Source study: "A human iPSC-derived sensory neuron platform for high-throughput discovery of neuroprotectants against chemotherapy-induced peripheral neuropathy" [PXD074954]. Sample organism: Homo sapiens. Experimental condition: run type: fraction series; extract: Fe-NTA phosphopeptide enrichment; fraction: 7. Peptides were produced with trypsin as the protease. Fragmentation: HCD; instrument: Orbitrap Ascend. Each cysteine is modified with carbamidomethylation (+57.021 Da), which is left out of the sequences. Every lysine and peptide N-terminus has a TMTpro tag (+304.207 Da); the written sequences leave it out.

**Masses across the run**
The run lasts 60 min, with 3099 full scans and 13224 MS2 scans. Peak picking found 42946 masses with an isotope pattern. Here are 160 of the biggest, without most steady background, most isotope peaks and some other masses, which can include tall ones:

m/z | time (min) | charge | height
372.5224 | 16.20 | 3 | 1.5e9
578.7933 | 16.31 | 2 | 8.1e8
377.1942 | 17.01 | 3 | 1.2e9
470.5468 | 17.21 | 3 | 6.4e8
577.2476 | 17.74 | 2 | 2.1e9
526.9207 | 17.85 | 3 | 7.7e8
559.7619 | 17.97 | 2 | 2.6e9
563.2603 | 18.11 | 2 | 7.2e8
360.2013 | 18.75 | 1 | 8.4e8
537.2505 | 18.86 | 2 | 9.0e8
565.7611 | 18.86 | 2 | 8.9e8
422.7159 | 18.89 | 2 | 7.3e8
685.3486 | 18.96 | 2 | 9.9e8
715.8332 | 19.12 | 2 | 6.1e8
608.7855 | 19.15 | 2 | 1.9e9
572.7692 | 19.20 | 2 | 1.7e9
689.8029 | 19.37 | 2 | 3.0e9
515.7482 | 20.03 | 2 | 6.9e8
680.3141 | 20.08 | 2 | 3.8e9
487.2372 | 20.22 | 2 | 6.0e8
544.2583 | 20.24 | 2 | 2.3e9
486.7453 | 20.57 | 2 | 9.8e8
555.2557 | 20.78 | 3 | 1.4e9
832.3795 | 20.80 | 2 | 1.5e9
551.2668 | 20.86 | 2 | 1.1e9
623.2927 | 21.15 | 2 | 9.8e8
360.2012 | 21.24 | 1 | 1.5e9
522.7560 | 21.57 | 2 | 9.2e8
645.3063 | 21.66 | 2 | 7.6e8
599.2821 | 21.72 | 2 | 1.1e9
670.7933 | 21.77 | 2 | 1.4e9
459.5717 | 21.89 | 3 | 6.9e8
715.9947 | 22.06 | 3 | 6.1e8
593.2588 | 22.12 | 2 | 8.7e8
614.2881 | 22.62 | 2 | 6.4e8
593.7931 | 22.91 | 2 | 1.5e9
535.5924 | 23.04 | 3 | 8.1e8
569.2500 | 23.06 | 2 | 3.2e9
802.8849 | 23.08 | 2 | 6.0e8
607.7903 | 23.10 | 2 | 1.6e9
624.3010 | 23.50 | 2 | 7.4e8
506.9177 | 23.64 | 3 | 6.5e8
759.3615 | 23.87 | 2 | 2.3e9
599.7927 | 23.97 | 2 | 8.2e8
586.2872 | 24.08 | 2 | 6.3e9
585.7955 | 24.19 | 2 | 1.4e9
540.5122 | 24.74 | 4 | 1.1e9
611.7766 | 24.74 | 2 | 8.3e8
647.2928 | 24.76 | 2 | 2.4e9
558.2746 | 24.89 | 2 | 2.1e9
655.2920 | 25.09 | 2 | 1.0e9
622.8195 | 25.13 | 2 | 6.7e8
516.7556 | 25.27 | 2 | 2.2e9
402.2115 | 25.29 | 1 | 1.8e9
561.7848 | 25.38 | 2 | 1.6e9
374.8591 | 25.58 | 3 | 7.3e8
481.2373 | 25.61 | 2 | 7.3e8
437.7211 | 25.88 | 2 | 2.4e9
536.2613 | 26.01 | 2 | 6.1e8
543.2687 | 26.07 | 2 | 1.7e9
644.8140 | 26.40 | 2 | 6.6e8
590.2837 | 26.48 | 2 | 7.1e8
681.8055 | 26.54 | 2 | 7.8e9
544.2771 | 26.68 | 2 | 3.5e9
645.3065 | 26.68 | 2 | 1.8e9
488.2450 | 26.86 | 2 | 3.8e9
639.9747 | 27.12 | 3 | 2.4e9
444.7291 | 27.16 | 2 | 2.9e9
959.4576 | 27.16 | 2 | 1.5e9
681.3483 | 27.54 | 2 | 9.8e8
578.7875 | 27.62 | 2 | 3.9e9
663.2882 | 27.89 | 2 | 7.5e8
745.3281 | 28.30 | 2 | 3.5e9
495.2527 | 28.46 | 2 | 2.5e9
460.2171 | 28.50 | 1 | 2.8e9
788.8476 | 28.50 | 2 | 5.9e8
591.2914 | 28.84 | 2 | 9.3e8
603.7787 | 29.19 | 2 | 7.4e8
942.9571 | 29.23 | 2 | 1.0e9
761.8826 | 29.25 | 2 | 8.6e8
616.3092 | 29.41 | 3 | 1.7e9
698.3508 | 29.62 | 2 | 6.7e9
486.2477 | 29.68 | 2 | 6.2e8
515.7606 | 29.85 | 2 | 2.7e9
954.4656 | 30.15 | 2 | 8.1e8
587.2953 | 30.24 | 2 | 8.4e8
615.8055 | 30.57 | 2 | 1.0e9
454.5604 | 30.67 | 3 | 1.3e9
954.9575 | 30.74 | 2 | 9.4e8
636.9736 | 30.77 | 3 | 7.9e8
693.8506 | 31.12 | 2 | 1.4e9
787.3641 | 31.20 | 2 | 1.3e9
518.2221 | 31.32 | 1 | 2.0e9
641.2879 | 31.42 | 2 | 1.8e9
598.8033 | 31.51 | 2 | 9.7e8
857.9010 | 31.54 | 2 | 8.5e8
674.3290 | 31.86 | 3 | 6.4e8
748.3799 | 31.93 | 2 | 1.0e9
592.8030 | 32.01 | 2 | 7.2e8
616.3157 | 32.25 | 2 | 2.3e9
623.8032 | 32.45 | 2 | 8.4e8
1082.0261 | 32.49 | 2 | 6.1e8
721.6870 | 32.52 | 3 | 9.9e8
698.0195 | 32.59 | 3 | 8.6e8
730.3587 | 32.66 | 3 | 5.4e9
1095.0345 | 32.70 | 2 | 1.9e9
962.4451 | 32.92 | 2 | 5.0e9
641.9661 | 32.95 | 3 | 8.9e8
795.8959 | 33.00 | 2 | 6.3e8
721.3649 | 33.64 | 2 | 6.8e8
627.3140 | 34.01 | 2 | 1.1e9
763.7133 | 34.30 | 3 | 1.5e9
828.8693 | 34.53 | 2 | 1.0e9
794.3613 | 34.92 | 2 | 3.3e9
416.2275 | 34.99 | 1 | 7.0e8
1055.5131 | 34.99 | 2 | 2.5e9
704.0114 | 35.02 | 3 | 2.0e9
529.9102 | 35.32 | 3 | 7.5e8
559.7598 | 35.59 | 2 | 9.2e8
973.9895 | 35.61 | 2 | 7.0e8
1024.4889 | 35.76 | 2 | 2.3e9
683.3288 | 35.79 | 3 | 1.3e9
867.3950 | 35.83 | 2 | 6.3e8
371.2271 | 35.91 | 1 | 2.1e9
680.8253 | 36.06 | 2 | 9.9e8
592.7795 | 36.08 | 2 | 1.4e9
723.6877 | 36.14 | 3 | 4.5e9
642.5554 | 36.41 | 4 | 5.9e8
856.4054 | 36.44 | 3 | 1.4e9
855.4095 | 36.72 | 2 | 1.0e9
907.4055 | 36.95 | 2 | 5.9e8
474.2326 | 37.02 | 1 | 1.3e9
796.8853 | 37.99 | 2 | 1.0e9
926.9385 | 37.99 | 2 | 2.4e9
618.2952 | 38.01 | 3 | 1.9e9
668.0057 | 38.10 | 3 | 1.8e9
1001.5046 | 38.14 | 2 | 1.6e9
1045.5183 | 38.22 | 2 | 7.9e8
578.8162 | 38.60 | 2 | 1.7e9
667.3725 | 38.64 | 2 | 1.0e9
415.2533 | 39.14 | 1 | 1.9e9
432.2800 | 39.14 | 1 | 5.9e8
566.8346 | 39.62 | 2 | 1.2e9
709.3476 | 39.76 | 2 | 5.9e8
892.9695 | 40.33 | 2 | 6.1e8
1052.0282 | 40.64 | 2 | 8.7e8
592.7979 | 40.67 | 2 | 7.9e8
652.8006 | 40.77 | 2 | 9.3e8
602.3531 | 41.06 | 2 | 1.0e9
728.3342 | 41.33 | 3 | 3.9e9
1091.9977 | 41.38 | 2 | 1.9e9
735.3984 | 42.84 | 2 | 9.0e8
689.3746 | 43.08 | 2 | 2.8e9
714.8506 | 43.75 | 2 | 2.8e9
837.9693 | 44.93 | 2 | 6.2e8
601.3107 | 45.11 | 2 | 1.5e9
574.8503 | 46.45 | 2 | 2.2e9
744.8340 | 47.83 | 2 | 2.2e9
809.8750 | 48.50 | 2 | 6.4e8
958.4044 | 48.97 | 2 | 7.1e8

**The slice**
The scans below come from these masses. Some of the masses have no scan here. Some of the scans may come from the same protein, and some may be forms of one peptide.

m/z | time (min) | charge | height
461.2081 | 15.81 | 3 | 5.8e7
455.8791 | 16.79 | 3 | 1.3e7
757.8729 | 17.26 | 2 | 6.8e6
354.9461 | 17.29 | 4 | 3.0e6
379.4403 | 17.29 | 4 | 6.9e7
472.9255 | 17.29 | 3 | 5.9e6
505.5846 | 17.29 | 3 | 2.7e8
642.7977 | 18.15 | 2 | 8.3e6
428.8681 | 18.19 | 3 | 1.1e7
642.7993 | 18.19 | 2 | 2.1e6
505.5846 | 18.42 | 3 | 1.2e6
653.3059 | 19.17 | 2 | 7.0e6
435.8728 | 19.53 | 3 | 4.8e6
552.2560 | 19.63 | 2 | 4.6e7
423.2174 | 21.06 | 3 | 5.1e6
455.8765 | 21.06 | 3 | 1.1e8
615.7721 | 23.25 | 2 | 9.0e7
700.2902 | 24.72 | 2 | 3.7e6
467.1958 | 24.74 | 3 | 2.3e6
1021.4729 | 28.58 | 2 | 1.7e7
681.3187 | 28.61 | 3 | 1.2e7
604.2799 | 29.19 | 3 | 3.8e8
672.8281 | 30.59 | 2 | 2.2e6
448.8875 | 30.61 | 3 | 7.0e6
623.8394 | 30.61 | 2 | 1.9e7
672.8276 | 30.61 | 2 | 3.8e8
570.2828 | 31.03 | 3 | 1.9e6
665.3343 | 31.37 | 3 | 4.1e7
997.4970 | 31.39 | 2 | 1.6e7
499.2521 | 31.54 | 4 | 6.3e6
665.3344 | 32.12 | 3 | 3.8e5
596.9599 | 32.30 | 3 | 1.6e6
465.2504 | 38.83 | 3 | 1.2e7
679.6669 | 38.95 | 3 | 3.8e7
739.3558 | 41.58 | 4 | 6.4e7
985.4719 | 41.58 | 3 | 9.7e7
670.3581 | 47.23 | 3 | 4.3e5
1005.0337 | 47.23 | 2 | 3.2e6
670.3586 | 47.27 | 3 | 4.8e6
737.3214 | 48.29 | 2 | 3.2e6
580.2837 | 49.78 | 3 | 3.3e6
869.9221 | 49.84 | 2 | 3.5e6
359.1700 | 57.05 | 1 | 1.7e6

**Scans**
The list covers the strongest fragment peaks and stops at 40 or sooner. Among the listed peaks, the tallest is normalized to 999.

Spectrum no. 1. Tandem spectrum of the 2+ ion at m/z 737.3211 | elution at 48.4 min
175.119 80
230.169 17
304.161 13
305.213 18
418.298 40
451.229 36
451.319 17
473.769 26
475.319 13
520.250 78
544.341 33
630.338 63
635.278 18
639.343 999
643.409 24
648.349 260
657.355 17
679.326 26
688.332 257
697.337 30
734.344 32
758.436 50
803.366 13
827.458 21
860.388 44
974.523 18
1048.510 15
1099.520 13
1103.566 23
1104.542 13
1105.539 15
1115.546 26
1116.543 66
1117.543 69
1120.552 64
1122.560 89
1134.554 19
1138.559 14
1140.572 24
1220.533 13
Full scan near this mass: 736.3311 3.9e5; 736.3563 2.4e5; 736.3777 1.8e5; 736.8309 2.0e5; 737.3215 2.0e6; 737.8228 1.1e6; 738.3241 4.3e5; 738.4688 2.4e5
Peptide call: LGS(ph)VDS(ph)FER - 99%
Peak identities:
175.119	y1
304.161	y2
305.213	tag ion
418.298	b1
451.229	y3
475.319	b2
520.250	y4-98
544.341	b3-98
635.278	y5-98
643.409	b4-98
688.332	precursor-98^2+
734.344	y6-98
758.436	b5-98

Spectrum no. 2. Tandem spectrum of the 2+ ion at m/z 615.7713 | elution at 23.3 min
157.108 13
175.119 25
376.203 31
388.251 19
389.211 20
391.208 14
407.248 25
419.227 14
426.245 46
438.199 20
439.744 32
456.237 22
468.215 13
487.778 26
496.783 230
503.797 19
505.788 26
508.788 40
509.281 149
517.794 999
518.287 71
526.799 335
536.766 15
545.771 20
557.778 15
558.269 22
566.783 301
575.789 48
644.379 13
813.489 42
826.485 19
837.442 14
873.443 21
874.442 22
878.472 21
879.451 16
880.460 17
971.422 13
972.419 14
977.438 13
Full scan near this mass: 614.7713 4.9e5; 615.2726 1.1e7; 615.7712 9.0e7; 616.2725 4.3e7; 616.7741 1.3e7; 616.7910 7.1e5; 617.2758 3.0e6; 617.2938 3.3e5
Peptide call: no peptide assigned

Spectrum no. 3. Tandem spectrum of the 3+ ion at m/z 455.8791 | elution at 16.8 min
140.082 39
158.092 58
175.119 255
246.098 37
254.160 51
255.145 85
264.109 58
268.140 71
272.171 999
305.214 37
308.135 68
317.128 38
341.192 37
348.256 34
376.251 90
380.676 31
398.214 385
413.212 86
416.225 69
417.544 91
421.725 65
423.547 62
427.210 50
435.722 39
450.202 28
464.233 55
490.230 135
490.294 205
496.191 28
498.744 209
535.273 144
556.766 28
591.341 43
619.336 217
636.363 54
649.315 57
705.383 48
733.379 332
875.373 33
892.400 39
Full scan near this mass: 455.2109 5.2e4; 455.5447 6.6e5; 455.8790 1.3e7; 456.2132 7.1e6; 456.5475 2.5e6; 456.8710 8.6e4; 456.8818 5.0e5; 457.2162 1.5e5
Peptide call: ANENHGS(ph)PR - 99%
Peak identities:
158.092	y1-17
175.119	y1
254.160	y2-18
255.145	y2-17
268.140	y5-98^2+
272.171	y2
305.214	tag ion
317.128	y5^2+
341.192	y3-98
348.256	a1
376.251	b1
398.214	y4-98
427.210	b5-17^2+
435.722	b5^2+
450.202	precursor-17^3+
464.233	b6^2+
490.294	b2
496.191	y4
498.744	b7-98^2+
535.273	y5-98
591.341	a3
619.336	b3
649.315	y6-98
705.383	a4
733.379	b4
892.400	y8-98

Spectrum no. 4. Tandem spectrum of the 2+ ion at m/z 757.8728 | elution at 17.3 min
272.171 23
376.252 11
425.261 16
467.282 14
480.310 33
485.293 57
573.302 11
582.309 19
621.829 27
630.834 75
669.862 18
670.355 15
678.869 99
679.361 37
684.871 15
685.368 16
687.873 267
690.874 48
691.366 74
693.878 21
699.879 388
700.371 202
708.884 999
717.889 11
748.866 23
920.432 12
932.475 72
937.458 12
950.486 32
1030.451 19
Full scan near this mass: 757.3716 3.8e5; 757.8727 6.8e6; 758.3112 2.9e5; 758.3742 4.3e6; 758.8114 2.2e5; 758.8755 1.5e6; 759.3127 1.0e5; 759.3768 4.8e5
Peptide call: AS(ph)SREDGRPR - 45%; or ASS(ph)REDGRPR - 45%
Same sequence; the site is what is uncertain.
Peak identities (first sequence):
272.171	y2
376.252	b1
467.282	y4-18
485.293	y4
573.302	b8-98^2+
582.309	y5-18
621.829	b9-98^2+
708.884	precursor-98^2+
748.866	precursor-18^2+
932.475	b6-98
1030.451	b6

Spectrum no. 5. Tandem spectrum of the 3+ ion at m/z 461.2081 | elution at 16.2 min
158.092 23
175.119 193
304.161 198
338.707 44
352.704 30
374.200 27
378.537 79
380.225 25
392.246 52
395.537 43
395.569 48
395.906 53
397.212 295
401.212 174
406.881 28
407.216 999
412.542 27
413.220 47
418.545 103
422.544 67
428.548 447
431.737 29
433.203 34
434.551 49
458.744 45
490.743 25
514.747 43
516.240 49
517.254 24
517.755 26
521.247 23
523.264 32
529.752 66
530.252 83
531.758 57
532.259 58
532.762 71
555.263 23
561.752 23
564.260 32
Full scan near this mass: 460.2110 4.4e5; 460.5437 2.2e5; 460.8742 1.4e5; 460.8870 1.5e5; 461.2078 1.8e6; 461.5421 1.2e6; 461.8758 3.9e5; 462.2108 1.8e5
Peptide call: SS(ph)SRM(ox)EER - 50%; or SSS(ph)RM(ox)EER - 40%; or S(ph)SSRM(ox)EER - 10%
Same sequence; the site is what is uncertain.
Peak identities (first sequence):
158.092	y1-17
175.119	y1
304.161	y2
352.704	b4-98^2+
392.246	b1
428.548	precursor-98^3+
433.203	y3
490.743	b6-98^2+
516.240	y4-64
555.263	b7-98^2+

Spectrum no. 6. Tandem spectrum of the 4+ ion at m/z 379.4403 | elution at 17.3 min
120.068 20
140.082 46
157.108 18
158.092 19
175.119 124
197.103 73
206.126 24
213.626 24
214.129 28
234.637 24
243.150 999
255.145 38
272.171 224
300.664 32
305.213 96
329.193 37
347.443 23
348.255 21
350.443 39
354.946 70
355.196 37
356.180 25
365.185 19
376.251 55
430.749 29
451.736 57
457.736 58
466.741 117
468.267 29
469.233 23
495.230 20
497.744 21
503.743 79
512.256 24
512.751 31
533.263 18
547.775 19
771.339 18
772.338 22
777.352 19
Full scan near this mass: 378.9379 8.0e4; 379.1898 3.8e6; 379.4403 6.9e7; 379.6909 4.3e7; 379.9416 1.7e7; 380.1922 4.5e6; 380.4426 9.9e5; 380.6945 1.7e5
Peptide call: AS(ph)SREDGRPR - 50%; or ASS(ph)REDGRPR - 50%
Same sequence; the site is what is uncertain.
Peak identities (first sequence):
157.108	y1-18
158.092	y1-17
175.119	y1
206.126	y3-17^2+
214.129	int. GR
234.637	y4-17^2+
243.150	y4^2+
255.145	y2-17
272.171	y2
300.664	y5^2+
305.213	tag ion
348.255	a1
354.946	precursor-98^4+
355.196	precursor-98^4+ iso1
356.180	y6-18^2+
365.185	y6^2+
376.251	b1
466.741	b6-98^2+
468.267	y4-17

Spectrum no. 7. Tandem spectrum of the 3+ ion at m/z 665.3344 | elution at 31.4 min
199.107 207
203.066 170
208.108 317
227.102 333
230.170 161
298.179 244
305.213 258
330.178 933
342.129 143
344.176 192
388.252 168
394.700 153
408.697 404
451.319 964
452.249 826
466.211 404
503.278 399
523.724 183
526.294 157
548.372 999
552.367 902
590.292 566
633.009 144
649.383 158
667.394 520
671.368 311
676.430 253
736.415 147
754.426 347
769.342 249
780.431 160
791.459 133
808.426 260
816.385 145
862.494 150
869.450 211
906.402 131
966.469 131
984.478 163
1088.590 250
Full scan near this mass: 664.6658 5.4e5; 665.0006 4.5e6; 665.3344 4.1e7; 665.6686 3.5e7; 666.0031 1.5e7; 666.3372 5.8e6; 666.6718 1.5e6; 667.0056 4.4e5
Peptide call: ES(ph)PAHPEADGAPK - 99%
Peak identities:
305.213	tag ion
451.319	y1
503.278	b2-98
548.372	y2
671.368	b4-98
676.430	y4
769.342	b4
791.459	y5
808.426	b5-98
862.494	y6
906.402	b5
1088.590	y8

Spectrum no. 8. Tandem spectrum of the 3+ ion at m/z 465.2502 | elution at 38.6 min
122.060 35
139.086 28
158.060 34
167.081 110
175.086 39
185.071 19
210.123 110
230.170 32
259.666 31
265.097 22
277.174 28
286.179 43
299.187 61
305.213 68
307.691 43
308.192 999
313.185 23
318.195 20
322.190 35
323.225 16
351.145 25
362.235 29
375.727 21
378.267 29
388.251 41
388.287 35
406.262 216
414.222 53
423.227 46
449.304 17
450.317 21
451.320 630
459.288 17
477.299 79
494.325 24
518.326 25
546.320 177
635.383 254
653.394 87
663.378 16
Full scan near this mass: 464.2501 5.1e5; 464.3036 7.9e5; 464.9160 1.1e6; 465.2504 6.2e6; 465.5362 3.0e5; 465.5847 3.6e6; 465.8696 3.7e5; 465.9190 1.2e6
Peptide call: unidentified

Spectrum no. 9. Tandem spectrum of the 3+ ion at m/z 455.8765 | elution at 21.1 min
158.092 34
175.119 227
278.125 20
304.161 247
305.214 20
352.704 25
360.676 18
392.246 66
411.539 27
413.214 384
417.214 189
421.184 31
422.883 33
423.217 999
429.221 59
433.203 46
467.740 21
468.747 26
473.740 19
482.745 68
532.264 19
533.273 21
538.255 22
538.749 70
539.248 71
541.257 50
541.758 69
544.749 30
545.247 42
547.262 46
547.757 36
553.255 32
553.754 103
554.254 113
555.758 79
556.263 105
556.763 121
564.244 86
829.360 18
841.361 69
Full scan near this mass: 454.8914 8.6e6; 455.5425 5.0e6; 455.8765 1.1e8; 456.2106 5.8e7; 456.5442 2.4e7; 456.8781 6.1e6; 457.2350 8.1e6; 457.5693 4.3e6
Peptide call: SS(ph)SRMEER - 50%; or SSS(ph)RMEER - 45%; or S(ph)SSRMEER - 5%
Same sequence; the site is what is uncertain.
Peak identities (first sequence):
158.092	y1-17
175.119	y1
304.161	y2
305.214	tag ion
352.704	b4-98^2+
360.676	y5^2+
392.246	b1
423.217	precursor-98^3+
433.203	y3
482.745	b6-98^2+
547.262	b7-98^2+
564.244	y4

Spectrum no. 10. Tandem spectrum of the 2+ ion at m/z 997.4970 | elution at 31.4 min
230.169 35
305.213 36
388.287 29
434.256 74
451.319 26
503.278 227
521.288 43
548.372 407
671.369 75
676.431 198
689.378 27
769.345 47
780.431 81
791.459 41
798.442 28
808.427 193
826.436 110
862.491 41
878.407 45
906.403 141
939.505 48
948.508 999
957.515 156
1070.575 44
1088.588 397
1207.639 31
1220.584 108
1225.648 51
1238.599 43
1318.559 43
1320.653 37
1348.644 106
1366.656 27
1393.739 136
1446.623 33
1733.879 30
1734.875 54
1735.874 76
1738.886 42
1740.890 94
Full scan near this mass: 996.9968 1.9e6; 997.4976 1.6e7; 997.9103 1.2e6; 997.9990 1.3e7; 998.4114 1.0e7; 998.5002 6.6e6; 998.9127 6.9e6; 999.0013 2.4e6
The same neutral mass as scan 7, in a different charge state and at about the same time. Recurring here: that scan's b4, b5, y1, y2, y4, y5, y6 and y8.
Peptide call: ES(ph)PAHPEADGAPK - 99%
Peak identities:
305.213	tag ion
434.256	b1
451.319	y1
503.278	b2-98
548.372	y2
671.369	b4-98
676.431	y4
769.345	b4
791.459	y5
808.427	b5-98
862.491	y6
878.407	a5
906.403	b5
948.508	precursor-98^2+
1070.575	y8-18
1088.588	y8
1207.639	y9-18
1220.584	b9-98
1225.648	y9
1318.559	b9
1348.644	b11-98
1393.739	y11
1446.623	b11

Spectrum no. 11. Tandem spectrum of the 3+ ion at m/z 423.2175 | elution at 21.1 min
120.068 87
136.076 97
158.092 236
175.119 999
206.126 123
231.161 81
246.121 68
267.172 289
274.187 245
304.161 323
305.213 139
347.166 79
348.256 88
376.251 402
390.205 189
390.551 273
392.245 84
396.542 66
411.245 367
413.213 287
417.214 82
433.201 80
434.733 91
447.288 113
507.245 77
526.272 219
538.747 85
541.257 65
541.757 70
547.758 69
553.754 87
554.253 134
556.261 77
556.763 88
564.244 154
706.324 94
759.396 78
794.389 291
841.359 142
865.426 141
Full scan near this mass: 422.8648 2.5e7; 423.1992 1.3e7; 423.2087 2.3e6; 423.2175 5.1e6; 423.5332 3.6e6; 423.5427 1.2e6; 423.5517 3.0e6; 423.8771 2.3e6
Peptide call: SS(-h2o)SRMEER - 40%; or SSS(-h2o)RMEER - 40%
Same sequence; the site is what is uncertain.
Peak identities (first sequence):
158.092	y1-17
175.119	y1
304.161	y2
305.213	tag ion
392.245	b1
417.214	precursor-18^3+
433.201	y3
538.747	b7-17^2+
564.244	y4

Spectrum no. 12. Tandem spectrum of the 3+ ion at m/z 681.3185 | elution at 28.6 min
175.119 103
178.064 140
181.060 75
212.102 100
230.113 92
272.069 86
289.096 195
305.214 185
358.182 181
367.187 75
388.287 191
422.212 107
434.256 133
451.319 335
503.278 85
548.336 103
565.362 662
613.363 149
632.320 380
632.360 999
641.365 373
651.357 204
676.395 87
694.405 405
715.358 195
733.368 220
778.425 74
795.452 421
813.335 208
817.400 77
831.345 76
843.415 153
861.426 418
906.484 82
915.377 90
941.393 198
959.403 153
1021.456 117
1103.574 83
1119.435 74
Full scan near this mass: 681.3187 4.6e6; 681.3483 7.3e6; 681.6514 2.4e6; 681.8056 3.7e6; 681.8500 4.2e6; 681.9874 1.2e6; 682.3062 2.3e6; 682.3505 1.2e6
Peptide call: ES(ph)ETQCQTENK - 99%
Peak identities:
212.102	int. TQ-18
230.113	int. TQ
289.096	int. QC
305.214	tag ion
434.256	b1
451.319	y1
503.278	b2-98
548.336	y2-17
565.362	y2
632.320	b3-98
676.395	y3-18
694.405	y3
733.368	b4-98
778.425	y4-17
795.452	y4
813.335	b4-18
831.345	b4
861.426	b5-98
906.484	y5-17
941.393	b5-18
959.403	b5
1021.456	b6-98
1119.435	b6

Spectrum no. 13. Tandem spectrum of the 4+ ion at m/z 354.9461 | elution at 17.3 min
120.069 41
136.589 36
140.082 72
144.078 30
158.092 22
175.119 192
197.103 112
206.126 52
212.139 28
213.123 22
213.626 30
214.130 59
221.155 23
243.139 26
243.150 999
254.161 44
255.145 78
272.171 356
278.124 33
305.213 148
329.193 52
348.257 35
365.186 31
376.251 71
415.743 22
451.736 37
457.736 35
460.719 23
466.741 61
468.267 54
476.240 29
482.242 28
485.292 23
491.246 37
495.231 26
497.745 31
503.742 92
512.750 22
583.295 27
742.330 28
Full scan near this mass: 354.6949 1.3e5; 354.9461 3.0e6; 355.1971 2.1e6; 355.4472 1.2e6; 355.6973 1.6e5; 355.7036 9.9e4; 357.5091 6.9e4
Peptide call: ASS(-h2o)REDGRPR - 45%; or AS(-h2o)SREDGRPR - 45%
Same sequence; the site is what is uncertain.
Peak identities (first sequence):
136.589	y2^2+
158.092	y1-17
175.119	y1
206.126	y3-17^2+
214.130	int. GR
243.150	y4^2+
254.161	y2-18
255.145	y2-17
272.171	y2
305.213	tag ion
348.257	a1
365.186	y6^2+
376.251	b1
457.736	b6-18^2+
466.741	b6^2+
468.267	y4-17
485.292	y4
512.750	y9-17^2+
583.295	y5-17

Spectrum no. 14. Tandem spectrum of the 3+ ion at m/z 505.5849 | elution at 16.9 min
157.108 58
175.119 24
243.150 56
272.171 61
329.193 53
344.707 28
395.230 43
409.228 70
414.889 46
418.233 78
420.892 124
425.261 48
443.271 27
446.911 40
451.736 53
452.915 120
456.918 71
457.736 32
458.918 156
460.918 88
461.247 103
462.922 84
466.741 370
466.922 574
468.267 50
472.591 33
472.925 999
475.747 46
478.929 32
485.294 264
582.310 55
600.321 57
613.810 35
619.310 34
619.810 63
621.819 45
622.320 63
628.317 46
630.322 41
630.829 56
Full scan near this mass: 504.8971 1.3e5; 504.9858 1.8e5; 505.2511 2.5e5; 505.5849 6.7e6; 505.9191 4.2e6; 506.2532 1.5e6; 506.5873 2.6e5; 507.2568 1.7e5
Peptide call: AS(ph)SREDGRPR - 55%; or ASS(ph)REDGRPR - 40%
Same sequence; the site is what is uncertain.
Peak identities (first sequence):
157.108	y1-18
175.119	y1
243.150	y4^2+
272.171	y2
344.707	b4-98^2+
409.228	b5-98^2+
466.741	b6-98^2+
468.267	y4-17
472.925	precursor-98^3+
485.294	y4
582.310	y5-18
600.321	y5

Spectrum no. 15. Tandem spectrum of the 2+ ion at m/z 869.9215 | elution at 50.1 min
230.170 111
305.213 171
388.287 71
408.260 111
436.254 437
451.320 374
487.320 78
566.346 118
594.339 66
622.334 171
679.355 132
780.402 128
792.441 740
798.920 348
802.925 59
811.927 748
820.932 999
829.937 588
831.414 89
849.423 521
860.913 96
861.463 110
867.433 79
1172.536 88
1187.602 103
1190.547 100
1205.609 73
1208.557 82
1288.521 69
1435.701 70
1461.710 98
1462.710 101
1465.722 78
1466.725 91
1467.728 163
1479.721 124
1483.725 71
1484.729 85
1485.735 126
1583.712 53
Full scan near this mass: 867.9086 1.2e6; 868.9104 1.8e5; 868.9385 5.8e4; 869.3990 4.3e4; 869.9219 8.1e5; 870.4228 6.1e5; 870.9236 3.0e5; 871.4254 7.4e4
Peptide call: MWGTS(ph)PEDK - 99%
Peak identities:
305.213	tag ion
408.260	a1
436.254	b1
451.320	y1
566.346	y2
594.339	a2
622.334	b2
679.355	b3
780.402	b4
792.441	y4
820.932	precursor-98^2+
849.423	b5-98
860.913	precursor-18^2+
861.463	y5-98
1190.547	b8-98
1205.609	y8-98
1288.521	b8

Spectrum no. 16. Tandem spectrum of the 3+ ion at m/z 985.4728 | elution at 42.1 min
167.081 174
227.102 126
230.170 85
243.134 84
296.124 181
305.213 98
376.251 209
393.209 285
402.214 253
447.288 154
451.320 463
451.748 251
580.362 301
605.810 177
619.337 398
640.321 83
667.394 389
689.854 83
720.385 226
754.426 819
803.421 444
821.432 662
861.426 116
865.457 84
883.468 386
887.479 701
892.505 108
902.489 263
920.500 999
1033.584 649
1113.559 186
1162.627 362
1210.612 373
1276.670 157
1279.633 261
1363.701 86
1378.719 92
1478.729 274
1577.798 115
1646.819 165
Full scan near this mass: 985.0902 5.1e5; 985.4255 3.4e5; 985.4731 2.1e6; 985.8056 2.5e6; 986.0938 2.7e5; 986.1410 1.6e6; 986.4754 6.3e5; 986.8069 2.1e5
Peptide call: AAGDTTVIENSDVS(ph)PETESSEK - 99%
Peak identities:
227.102	int. PE
243.134	int. IE
305.213	tag ion
376.251	b1
447.288	b2
451.320	y1
580.362	y2
605.810	y8^2+
619.337	b4
640.321	y9-98^2+
667.394	y3
689.854	y10-98^2+
720.385	b5
754.426	y4
803.421	b6-18
821.432	b6
865.457	y5-18
883.468	y5
892.505	a7
902.489	b7-18
920.500	b7
1033.584	b8
1113.559	y7
1162.627	b9
1210.612	y8
1276.670	b10
1279.633	y9-98
1363.701	b11
1478.729	b12
1577.798	b13
1646.819	b14-98

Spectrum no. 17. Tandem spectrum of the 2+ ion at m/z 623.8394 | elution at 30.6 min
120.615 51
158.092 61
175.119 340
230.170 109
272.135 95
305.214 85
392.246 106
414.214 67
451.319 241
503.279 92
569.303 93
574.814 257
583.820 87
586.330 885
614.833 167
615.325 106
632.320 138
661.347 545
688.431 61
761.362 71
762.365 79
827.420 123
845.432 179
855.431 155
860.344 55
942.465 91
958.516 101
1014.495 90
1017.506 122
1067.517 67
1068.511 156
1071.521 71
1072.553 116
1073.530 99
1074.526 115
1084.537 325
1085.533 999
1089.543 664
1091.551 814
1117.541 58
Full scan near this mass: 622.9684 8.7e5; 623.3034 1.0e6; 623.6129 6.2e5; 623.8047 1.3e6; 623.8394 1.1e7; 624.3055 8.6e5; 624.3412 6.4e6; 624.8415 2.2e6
Peptide call: SAS(-h2o)EPSLNR - 80%; or SASE(-h2o)PSLNR - 5%
Same sequence; the site is what is uncertain.
Peak identities (first sequence):
158.092	y1-17
175.119	y1
272.135	y2-17
305.214	tag ion
392.246	b1
569.303	y5-17
586.330	y5
614.833	precursor-18^2+
615.325	precursor-17^2+
661.347	b4
827.420	b6-18
845.432	b6
855.431	y8
958.516	b7
1072.553	b8

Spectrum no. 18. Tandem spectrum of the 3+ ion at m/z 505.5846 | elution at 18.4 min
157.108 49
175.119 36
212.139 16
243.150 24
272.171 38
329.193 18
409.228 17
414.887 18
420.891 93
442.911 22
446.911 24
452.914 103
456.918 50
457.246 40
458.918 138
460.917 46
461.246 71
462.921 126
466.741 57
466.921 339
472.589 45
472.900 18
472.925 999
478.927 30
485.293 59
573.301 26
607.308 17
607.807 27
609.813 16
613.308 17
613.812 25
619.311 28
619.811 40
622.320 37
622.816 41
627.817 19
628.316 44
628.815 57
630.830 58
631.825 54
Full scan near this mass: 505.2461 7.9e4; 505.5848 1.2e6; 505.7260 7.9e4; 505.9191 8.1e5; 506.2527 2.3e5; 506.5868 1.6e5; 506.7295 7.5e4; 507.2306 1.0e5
Peptide call: AS(ph)SREDGRPR - 50%; or ASS(ph)REDGRPR - 40%
Same sequence; the site is what is uncertain.
Peak identities (first sequence):
157.108	y1-18
175.119	y1
243.150	y4^2+
272.171	y2
409.228	b5-98^2+
466.741	b6-98^2+
472.925	precursor-98^3+
485.293	y4
573.301	b8-98^2+

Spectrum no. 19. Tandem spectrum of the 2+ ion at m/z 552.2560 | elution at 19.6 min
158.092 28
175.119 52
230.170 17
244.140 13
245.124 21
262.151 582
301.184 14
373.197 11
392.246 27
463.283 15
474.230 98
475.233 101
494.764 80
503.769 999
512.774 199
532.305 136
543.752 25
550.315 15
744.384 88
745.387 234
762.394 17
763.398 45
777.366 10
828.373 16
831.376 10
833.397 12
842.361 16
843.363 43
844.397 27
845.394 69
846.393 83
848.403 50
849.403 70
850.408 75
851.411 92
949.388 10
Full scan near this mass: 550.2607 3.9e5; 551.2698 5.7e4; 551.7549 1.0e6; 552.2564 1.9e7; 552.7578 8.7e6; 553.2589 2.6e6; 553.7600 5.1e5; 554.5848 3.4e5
Peptide call: SAS(ph)PDSR - 99%
Peak identities:
158.092	y1-17
175.119	y1
244.140	y2-18
245.124	y2-17
262.151	y2
392.246	b1
463.283	b2
474.230	y4
532.305	b3-98
744.384	b5-98
842.361	b5

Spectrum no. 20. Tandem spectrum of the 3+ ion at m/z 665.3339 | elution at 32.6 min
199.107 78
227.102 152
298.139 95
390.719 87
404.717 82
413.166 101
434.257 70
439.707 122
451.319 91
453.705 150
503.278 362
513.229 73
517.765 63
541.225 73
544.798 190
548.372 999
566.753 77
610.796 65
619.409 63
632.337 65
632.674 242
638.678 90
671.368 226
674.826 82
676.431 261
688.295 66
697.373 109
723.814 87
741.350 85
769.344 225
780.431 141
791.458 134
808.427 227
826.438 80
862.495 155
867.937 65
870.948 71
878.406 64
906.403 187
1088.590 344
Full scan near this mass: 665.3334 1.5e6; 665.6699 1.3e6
Same neutral mass as scan 10, in a different charge state. The peaks in common include that scan's b4, b5, y1, y2, y4, y5, y6 and y8.
Peptide call: ES(ph)PAHPEADGAPK - 99%
Peak identities:
199.107	int. PE-28
227.102	int. PE
298.139	int. PEA
404.717	b5-98^2+
413.166	int. PEAD
434.257	b1
451.319	y1
453.705	b5^2+
503.278	b2-98
517.765	b7-98^2+
541.225	int. PEADGA
544.798	y8^2+
548.372	y2
566.753	b7^2+
610.796	b9-98^2+
619.409	y3
632.674	precursor-98^3+
671.368	b4-98
674.826	b11-98^2+
676.431	y4
688.295	b10^2+
697.373	y11^2+
723.814	b11^2+
741.350	a4
769.344	b4
791.458	y5
808.427	b5-98
862.495	y6
878.406	a5
906.403	b5
1088.590	y8

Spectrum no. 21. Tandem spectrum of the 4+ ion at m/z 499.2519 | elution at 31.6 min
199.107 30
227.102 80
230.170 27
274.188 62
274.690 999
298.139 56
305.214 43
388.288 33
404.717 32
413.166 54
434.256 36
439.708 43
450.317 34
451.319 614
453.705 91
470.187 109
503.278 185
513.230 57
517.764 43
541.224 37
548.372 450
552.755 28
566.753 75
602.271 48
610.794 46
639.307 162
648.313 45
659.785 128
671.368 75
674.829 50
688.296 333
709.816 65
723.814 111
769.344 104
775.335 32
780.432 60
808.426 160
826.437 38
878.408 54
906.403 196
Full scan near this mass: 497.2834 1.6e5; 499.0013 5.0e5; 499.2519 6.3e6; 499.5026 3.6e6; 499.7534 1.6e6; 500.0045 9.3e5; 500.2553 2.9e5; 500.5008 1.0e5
Same neutral mass as scan 10, in a different charge state and at about the same time. The peaks in common include that scan's b1, b4, b5, y1 and y2.
Peptide call: ES(ph)PAHPEADGAPK - 99%
Peak identities:
199.107	int. PE-28
227.102	int. PE
274.690	y2^2+
298.139	int. PEA
305.214	tag ion
404.717	b5-98^2+
413.166	int. PEAD
434.256	b1
451.319	y1
453.705	b5^2+
470.187	int. PEADG
503.278	b2-98
517.764	b7-98^2+
541.224	int. PEADGA
548.372	y2
566.753	b7^2+
602.271	b8^2+
610.794	b9-98^2+
639.307	b10-98^2+
659.785	b9^2+
671.368	b4-98
674.829	b11-98^2+
688.296	b10^2+
723.814	b11^2+
769.344	b4
808.426	b5-98
878.408	a5
906.403	b5

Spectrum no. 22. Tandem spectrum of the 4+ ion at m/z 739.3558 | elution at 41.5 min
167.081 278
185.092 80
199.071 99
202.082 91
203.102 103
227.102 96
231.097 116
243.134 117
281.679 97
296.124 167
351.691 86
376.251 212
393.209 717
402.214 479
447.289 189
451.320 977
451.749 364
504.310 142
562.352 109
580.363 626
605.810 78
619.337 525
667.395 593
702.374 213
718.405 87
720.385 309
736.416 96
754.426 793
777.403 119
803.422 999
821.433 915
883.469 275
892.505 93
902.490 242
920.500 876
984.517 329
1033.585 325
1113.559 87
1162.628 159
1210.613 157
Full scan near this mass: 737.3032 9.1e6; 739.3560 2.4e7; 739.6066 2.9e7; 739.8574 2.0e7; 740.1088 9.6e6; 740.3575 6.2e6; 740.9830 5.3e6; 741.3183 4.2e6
The same neutral mass as scan 16, in a different charge state. Recurring here: that scan's y1, y2, y3, y4, y5, y7, y8 and y8^2+.
Peptide call: AAGDTTVIENSDVS(ph)PETESSEK - 75%; or AAGDTTVIENS(ph)DVSPETESSEK - 25%
Same sequence; the site is what is uncertain.
Peak identities (first sequence):
185.092	int. TT-18
202.082	int. NS
203.102	int. TT
227.102	int. PE
231.097	int. ET
243.134	int. IE
281.679	y2-18^2+
376.251	b1
447.289	b2
451.320	y1
504.310	b3
562.352	y2-18
580.363	y2
605.810	y8^2+
619.337	b4
667.395	y3
702.374	b5-18
720.385	b5
736.416	y4-18
754.426	y4
803.422	b6-18
821.433	b6
883.469	y5
892.505	a7
902.490	b7-18
920.500	b7
984.517	y6
1033.585	b8
1113.559	y7
1162.628	b9
1210.613	y8

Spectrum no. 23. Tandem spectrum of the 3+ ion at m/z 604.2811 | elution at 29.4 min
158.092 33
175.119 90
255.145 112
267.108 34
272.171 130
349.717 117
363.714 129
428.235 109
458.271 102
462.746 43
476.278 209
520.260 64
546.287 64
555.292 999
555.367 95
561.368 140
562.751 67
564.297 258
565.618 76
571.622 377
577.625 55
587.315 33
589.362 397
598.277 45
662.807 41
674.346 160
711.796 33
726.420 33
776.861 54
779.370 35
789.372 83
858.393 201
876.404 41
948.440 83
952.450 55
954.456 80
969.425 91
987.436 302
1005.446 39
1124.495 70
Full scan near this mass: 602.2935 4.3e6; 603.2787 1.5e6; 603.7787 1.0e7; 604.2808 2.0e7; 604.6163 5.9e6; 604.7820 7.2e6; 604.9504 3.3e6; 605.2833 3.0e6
Peptide call: GNLHES(ph)DSESVPR - 99%
Peak identities:
158.092	y1-17
175.119	y1
255.145	y2-17
267.108	int. HE
272.171	y2
363.714	b4^2+
428.235	b5^2+
458.271	y4
462.746	b6-98^2+
476.278	b2
520.260	b7-98^2+
561.368	a3
562.751	y10-98^2+
571.622	precursor-98^3+
587.315	y5
589.362	b3
598.277	precursor-18^3+
674.346	y6
711.796	b10-18^2+
726.420	b4
789.372	y7
858.393	y8-98
987.436	y9-98
1124.495	y10-98

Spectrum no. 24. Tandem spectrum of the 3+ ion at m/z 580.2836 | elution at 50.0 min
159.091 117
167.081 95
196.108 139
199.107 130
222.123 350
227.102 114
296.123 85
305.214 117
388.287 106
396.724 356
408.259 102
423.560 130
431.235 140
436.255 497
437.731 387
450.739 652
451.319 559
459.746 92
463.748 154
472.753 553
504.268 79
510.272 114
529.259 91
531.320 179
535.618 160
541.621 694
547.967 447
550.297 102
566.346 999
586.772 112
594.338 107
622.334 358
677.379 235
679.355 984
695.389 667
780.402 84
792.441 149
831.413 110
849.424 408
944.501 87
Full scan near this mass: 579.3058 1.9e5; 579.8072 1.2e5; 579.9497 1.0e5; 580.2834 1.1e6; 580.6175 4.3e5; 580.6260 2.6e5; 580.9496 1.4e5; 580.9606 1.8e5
The same neutral mass as scan 15, at another charge and at about the same time. Recurring here: that scan's b1, b2, b3, b4, y1, y2 and y4.
Peptide call: MWGTS(ph)PEDK - 99%
Peak identities:
159.091	immonium W
199.107	int. PE-28
227.102	int. PE
305.214	tag ion
396.724	y4^2+
408.259	a1
431.235	y5-98^2+
436.255	b1
451.319	y1
510.272	y7-98^2+
566.346	y2
594.338	a2
622.334	b2
677.379	y3-18
679.355	b3
695.389	y3
780.402	b4
792.441	y4
849.424	b5-98

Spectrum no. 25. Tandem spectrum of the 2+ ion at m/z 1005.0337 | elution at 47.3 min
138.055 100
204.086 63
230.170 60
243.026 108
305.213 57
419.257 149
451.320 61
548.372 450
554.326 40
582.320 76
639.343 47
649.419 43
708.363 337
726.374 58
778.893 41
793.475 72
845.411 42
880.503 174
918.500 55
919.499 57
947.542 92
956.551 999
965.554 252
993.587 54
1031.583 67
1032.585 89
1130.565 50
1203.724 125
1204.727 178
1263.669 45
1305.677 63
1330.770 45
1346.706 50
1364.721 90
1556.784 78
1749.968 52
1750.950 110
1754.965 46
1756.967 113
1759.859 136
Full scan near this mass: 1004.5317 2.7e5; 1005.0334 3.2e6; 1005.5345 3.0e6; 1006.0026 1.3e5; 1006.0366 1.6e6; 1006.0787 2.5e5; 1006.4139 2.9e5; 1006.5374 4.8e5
Peptide call: NYGS(ph)PLISGSTPK - 99%
Peak identities:
305.213	tag ion
419.257	b1
451.320	y1
548.372	y2
554.326	a2
582.320	b2
639.343	b3
649.419	y3
708.363	b4-98
793.475	y5
880.503	y6
918.500	b6-98
919.499	b6-98 iso1
993.587	y7
1031.583	b7-98
1203.724	y9
1204.727	y9 iso1

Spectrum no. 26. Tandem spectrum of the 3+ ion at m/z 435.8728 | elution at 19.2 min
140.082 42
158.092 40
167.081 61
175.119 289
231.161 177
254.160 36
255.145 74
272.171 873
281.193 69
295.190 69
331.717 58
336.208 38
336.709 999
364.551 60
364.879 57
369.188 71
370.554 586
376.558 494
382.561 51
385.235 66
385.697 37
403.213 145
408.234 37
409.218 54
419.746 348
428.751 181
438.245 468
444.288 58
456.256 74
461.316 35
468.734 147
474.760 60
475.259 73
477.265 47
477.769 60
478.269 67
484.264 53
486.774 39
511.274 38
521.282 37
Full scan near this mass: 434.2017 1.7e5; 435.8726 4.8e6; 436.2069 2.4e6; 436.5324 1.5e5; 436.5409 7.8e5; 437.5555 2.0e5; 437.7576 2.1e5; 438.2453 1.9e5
Peptide call: RQT(ph)PS(ph)PR - 99%
Peak identities:
158.092	y1-17
175.119	y1
231.161	b1^2+
254.160	y2-18
255.145	y2-17
272.171	y2
295.190	b2^2+
336.709	b3-98^2+
385.235	b4-98^2+
385.697	b3^2+
403.213	precursor-98^3+
438.245	y4-98
461.316	b1
468.734	b5-98^2+

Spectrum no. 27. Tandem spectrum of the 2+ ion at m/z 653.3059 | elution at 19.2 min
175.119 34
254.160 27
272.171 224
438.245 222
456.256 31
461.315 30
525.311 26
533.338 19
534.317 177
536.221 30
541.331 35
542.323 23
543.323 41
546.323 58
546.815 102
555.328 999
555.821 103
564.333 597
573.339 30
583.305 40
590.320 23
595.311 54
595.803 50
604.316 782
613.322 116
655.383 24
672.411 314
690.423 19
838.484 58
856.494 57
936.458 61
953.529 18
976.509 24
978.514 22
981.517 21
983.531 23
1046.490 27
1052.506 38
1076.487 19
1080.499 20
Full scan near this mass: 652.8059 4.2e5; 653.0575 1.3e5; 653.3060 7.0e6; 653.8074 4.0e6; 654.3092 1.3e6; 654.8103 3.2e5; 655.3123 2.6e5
The same neutral mass as scan 26, at another charge and at about the same time. Shared peaks include scan 26's b1, y1 and y2.
Peptide call: RQT(ph)PS(ph)PR - 99%
Peak identities:
175.119	y1
254.160	y2-18
272.171	y2
438.245	y4-98
461.315	b1
536.221	y4
604.316	precursor-98^2+
672.411	b3-98
936.458	b5-98

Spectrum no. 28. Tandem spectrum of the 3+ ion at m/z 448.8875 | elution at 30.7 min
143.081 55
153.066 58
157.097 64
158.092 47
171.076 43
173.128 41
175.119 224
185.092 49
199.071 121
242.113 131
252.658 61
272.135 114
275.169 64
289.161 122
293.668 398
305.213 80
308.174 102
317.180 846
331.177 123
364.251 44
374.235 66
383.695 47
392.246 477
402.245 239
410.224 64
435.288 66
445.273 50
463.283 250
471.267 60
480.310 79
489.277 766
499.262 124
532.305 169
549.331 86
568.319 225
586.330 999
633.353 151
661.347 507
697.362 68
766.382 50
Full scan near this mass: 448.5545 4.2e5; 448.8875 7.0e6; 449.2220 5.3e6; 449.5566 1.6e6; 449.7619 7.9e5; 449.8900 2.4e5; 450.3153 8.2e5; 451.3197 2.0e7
Peptide call: SAS(ph)EPSLNR - 99%
Peak identities:
157.097	int. PS-28
158.092	y1-17
175.119	y1
185.092	int. PS
272.135	y2-17
289.161	y2
293.668	y5^2+
305.213	tag ion
364.251	a1
392.246	b1
402.245	y3
435.288	a2
445.273	b2-18
463.283	b2
471.267	y4-18
489.277	y4
532.305	b3-98
568.319	y5-18
586.330	y5
661.347	b4-98
697.362	y6-18

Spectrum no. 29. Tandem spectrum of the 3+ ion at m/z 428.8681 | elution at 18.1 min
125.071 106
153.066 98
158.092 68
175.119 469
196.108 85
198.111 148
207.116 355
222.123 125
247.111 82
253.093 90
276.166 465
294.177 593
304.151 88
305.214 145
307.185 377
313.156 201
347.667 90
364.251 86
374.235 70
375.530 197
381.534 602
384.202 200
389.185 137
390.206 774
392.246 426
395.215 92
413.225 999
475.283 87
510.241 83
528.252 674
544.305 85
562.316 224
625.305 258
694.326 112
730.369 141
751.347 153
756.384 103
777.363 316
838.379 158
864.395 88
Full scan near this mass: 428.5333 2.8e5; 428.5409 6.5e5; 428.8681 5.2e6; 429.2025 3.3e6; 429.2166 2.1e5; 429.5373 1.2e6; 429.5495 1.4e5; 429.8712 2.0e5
Peptide call: STS(ph)PDHTR - 95%
Peak identities:
158.092	y1-17
175.119	y1
198.111	y3-18^2+
207.116	y3^2+
253.093	int. DH
276.166	y2
304.151	y5-18^2+
305.214	tag ion
313.156	y5^2+
347.667	y6-98^2+
364.251	a1
392.246	b1
395.215	y3-18
413.225	y3
475.283	b2-18
510.241	y4-18
528.252	y4
562.316	b3-98
625.305	y5
694.326	y6-98

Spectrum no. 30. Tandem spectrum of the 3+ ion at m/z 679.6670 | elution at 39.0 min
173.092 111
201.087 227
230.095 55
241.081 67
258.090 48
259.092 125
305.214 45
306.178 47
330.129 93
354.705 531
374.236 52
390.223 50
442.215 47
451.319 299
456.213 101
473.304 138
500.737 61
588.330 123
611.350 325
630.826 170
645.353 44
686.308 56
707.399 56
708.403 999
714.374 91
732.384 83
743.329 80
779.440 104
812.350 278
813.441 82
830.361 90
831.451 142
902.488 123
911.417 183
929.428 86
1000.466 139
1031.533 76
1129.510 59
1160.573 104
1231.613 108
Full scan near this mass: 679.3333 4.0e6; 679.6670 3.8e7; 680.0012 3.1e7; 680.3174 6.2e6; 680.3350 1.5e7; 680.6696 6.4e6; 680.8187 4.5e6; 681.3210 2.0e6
Peptide call: S(ph)VN(deam)GSVAEEAPCK - 40%
Peak identities:
173.092	int. AE-28
201.087	int. AE
230.095	int. PC-28
241.081	int. EE-18
258.090	int. PC
259.092	int. EE
305.214	tag ion
306.178	y2^2+
330.129	int. AEE
354.705	y3^2+
390.223	y4^2+
451.319	y1
473.304	b2-98
588.330	b3-98
611.350	y2
645.353	b4-98
686.308	b3
708.403	y3
732.384	b5-98
743.329	b4
779.440	y4
812.350	b5-18
830.361	b5
831.451	b6-98
902.488	b7-98
911.417	b6-18
929.428	b6
1000.466	b7
1031.533	b8-98
1129.510	b8
1160.573	b9-98
1231.613	b10-98

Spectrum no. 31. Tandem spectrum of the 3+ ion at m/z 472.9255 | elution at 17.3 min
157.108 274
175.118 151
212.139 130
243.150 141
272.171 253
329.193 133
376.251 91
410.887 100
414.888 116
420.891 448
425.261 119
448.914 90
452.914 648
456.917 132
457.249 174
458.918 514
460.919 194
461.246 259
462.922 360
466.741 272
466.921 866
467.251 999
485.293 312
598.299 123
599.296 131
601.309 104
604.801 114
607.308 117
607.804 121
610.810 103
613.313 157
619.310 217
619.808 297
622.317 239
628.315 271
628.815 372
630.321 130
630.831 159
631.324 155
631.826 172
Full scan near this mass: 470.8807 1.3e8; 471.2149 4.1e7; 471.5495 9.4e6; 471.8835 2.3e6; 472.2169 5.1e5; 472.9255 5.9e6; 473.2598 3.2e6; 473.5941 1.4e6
Peptide call: AS(-h2o)SREDGRPR - 20%; or ASS(-h2o)REDGRPR - 15%
Same sequence; the site is what is uncertain.
Peak identities (first sequence):
157.108	y1-18
175.118	y1
243.150	y4^2+
272.171	y2
376.251	b1
466.741	b6^2+
466.921	precursor-18^3+
467.251	precursor-17^3+
485.293	y4
613.313	b9-17^2+

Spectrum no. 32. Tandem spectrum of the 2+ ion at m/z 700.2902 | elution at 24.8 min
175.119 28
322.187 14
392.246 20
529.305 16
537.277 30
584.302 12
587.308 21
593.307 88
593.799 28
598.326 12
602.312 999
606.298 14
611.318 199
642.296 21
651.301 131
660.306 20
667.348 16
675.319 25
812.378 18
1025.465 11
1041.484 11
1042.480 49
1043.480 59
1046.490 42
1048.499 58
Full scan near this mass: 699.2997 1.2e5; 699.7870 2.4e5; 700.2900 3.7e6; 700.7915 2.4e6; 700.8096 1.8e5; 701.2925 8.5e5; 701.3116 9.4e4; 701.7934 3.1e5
Peptide call: SHS(ph)S(ph)SQFR - 85%
Peak identities:
175.119	y1
322.187	y2
392.246	b1
529.305	b2
537.277	y4
598.326	b3-98
606.298	y5-98
651.301	precursor-98^2+

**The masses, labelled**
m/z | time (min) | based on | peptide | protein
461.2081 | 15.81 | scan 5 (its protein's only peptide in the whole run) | SS(ph)SRM(ox)EER (site uncertain) | GATAD2B (rests on one peptide)
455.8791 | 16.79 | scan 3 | ANENHGS(ph)PR | PCIF1
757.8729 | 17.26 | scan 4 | AS(ph)SREDGRPR (site uncertain) | AKAP17A
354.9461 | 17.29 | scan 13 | ASS(-h2o)REDGRPR (site uncertain) | AKAP17A
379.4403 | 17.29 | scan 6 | AS(ph)SREDGRPR (site uncertain) | AKAP17A
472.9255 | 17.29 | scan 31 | AS(-h2o)SREDGRPR (only a guess) | AKAP17A, if the peptide is right
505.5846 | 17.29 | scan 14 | AS(ph)SREDGRPR (site uncertain) | AKAP17A
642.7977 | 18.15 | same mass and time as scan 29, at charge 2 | STS(ph)PDHTR | AKAP17A
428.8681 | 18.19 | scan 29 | STS(ph)PDHTR | AKAP17A
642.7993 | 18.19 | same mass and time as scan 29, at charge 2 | STS(ph)PDHTR | AKAP17A
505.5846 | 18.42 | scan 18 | AS(ph)SREDGRPR (site uncertain) | AKAP17A
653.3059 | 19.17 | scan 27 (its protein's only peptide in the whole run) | RQT(ph)PS(ph)PR | GSE1 (rests on one peptide)
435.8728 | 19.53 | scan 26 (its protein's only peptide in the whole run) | RQT(ph)PS(ph)PR | GSE1 (rests on one peptide)
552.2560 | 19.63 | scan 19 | SAS(ph)PDSR | PCIF1
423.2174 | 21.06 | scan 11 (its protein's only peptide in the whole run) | SS(-h2o)SRMEER (site uncertain) | GATAD2B (rests on one peptide)
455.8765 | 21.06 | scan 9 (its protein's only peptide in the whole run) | SS(ph)SRMEER (site uncertain) | GATAD2B (rests on one peptide)
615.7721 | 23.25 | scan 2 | unassigned | -
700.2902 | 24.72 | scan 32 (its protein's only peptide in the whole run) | SHS(ph)S(ph)SQFR | PPP2R5B (rests on one peptide)
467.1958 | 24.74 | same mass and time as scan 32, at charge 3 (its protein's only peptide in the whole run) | SHS(ph)S(ph)SQFR | PPP2R5B (rests on one peptide)
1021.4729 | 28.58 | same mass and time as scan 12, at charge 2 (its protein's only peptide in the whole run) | ES(ph)ETQCQTENK | EIF2AK3 (rests on one peptide)
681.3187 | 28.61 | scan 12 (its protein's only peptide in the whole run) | ES(ph)ETQCQTENK | EIF2AK3 (rests on one peptide)
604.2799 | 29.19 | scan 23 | GNLHES(ph)DSESVPR | KTN1
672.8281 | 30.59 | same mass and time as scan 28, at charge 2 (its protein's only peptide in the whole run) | SAS(ph)EPSLNR | BRAF (rests on one peptide)
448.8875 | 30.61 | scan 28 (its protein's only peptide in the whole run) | SAS(ph)EPSLNR | BRAF (rests on one peptide)
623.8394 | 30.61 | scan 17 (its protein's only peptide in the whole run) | SAS(-h2o)EPSLNR (site uncertain) | BRAF (rests on one peptide)
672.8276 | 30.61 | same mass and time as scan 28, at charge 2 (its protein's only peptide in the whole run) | SAS(ph)EPSLNR | BRAF (rests on one peptide)
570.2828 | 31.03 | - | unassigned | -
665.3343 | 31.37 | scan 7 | ES(ph)PAHPEADGAPK | AKAP17A
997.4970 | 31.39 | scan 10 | ES(ph)PAHPEADGAPK | AKAP17A
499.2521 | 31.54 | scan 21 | ES(ph)PAHPEADGAPK | AKAP17A
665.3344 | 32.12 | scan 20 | ES(ph)PAHPEADGAPK | AKAP17A
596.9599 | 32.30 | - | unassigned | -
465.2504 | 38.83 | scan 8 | unassigned | -
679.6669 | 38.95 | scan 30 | S(ph)VN(deam)GSVAEEAPCK (only a guess) | AKAP17A, if the peptide is right
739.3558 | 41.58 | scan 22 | AAGDTTVIENSDVS(ph)PETESSEK (site uncertain) | KTN1
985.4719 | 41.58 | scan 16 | AAGDTTVIENSDVS(ph)PETESSEK | KTN1
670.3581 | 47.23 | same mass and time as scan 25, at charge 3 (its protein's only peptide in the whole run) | NYGS(ph)PLISGSTPK | MED1 (rests on one peptide)
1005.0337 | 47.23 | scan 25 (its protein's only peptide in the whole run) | NYGS(ph)PLISGSTPK | MED1 (rests on one peptide)
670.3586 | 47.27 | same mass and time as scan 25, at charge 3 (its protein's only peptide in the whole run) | NYGS(ph)PLISGSTPK | MED1 (rests on one peptide)
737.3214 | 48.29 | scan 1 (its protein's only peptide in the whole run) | LGS(ph)VDS(ph)FER | TBC1D4 (rests on one peptide)
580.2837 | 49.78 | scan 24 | MWGTS(ph)PEDK | PCIF1
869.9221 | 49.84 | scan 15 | MWGTS(ph)PEDK | PCIF1
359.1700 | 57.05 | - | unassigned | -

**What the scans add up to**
- Scans 3, 15, 19 and 24: 3 peptides of mRNA (2'-O-methyladenosine-N(6)-)-methyltransferase (PCIF1, Q9H4Z3). These scans cover residues 2-10, 155-163 and 303-309 of its 704 residues.
- Scans 4, 6, 7, 10, 13, 14, 18, 20, 21 and 29: 3 peptides of A-kinase anchor protein 17A (AKAP17A, Q02040). These scans cover residues 498-510, 609-618 and 638-645 of its 695 residues. Scans 30 and 31 may belong here too.
- Scans 16, 22 and 23: 2 peptides of Kinectin (KTN1, Q86UP2). These scans cover residues 70-82 and 1300-1321 of its 1357 residues.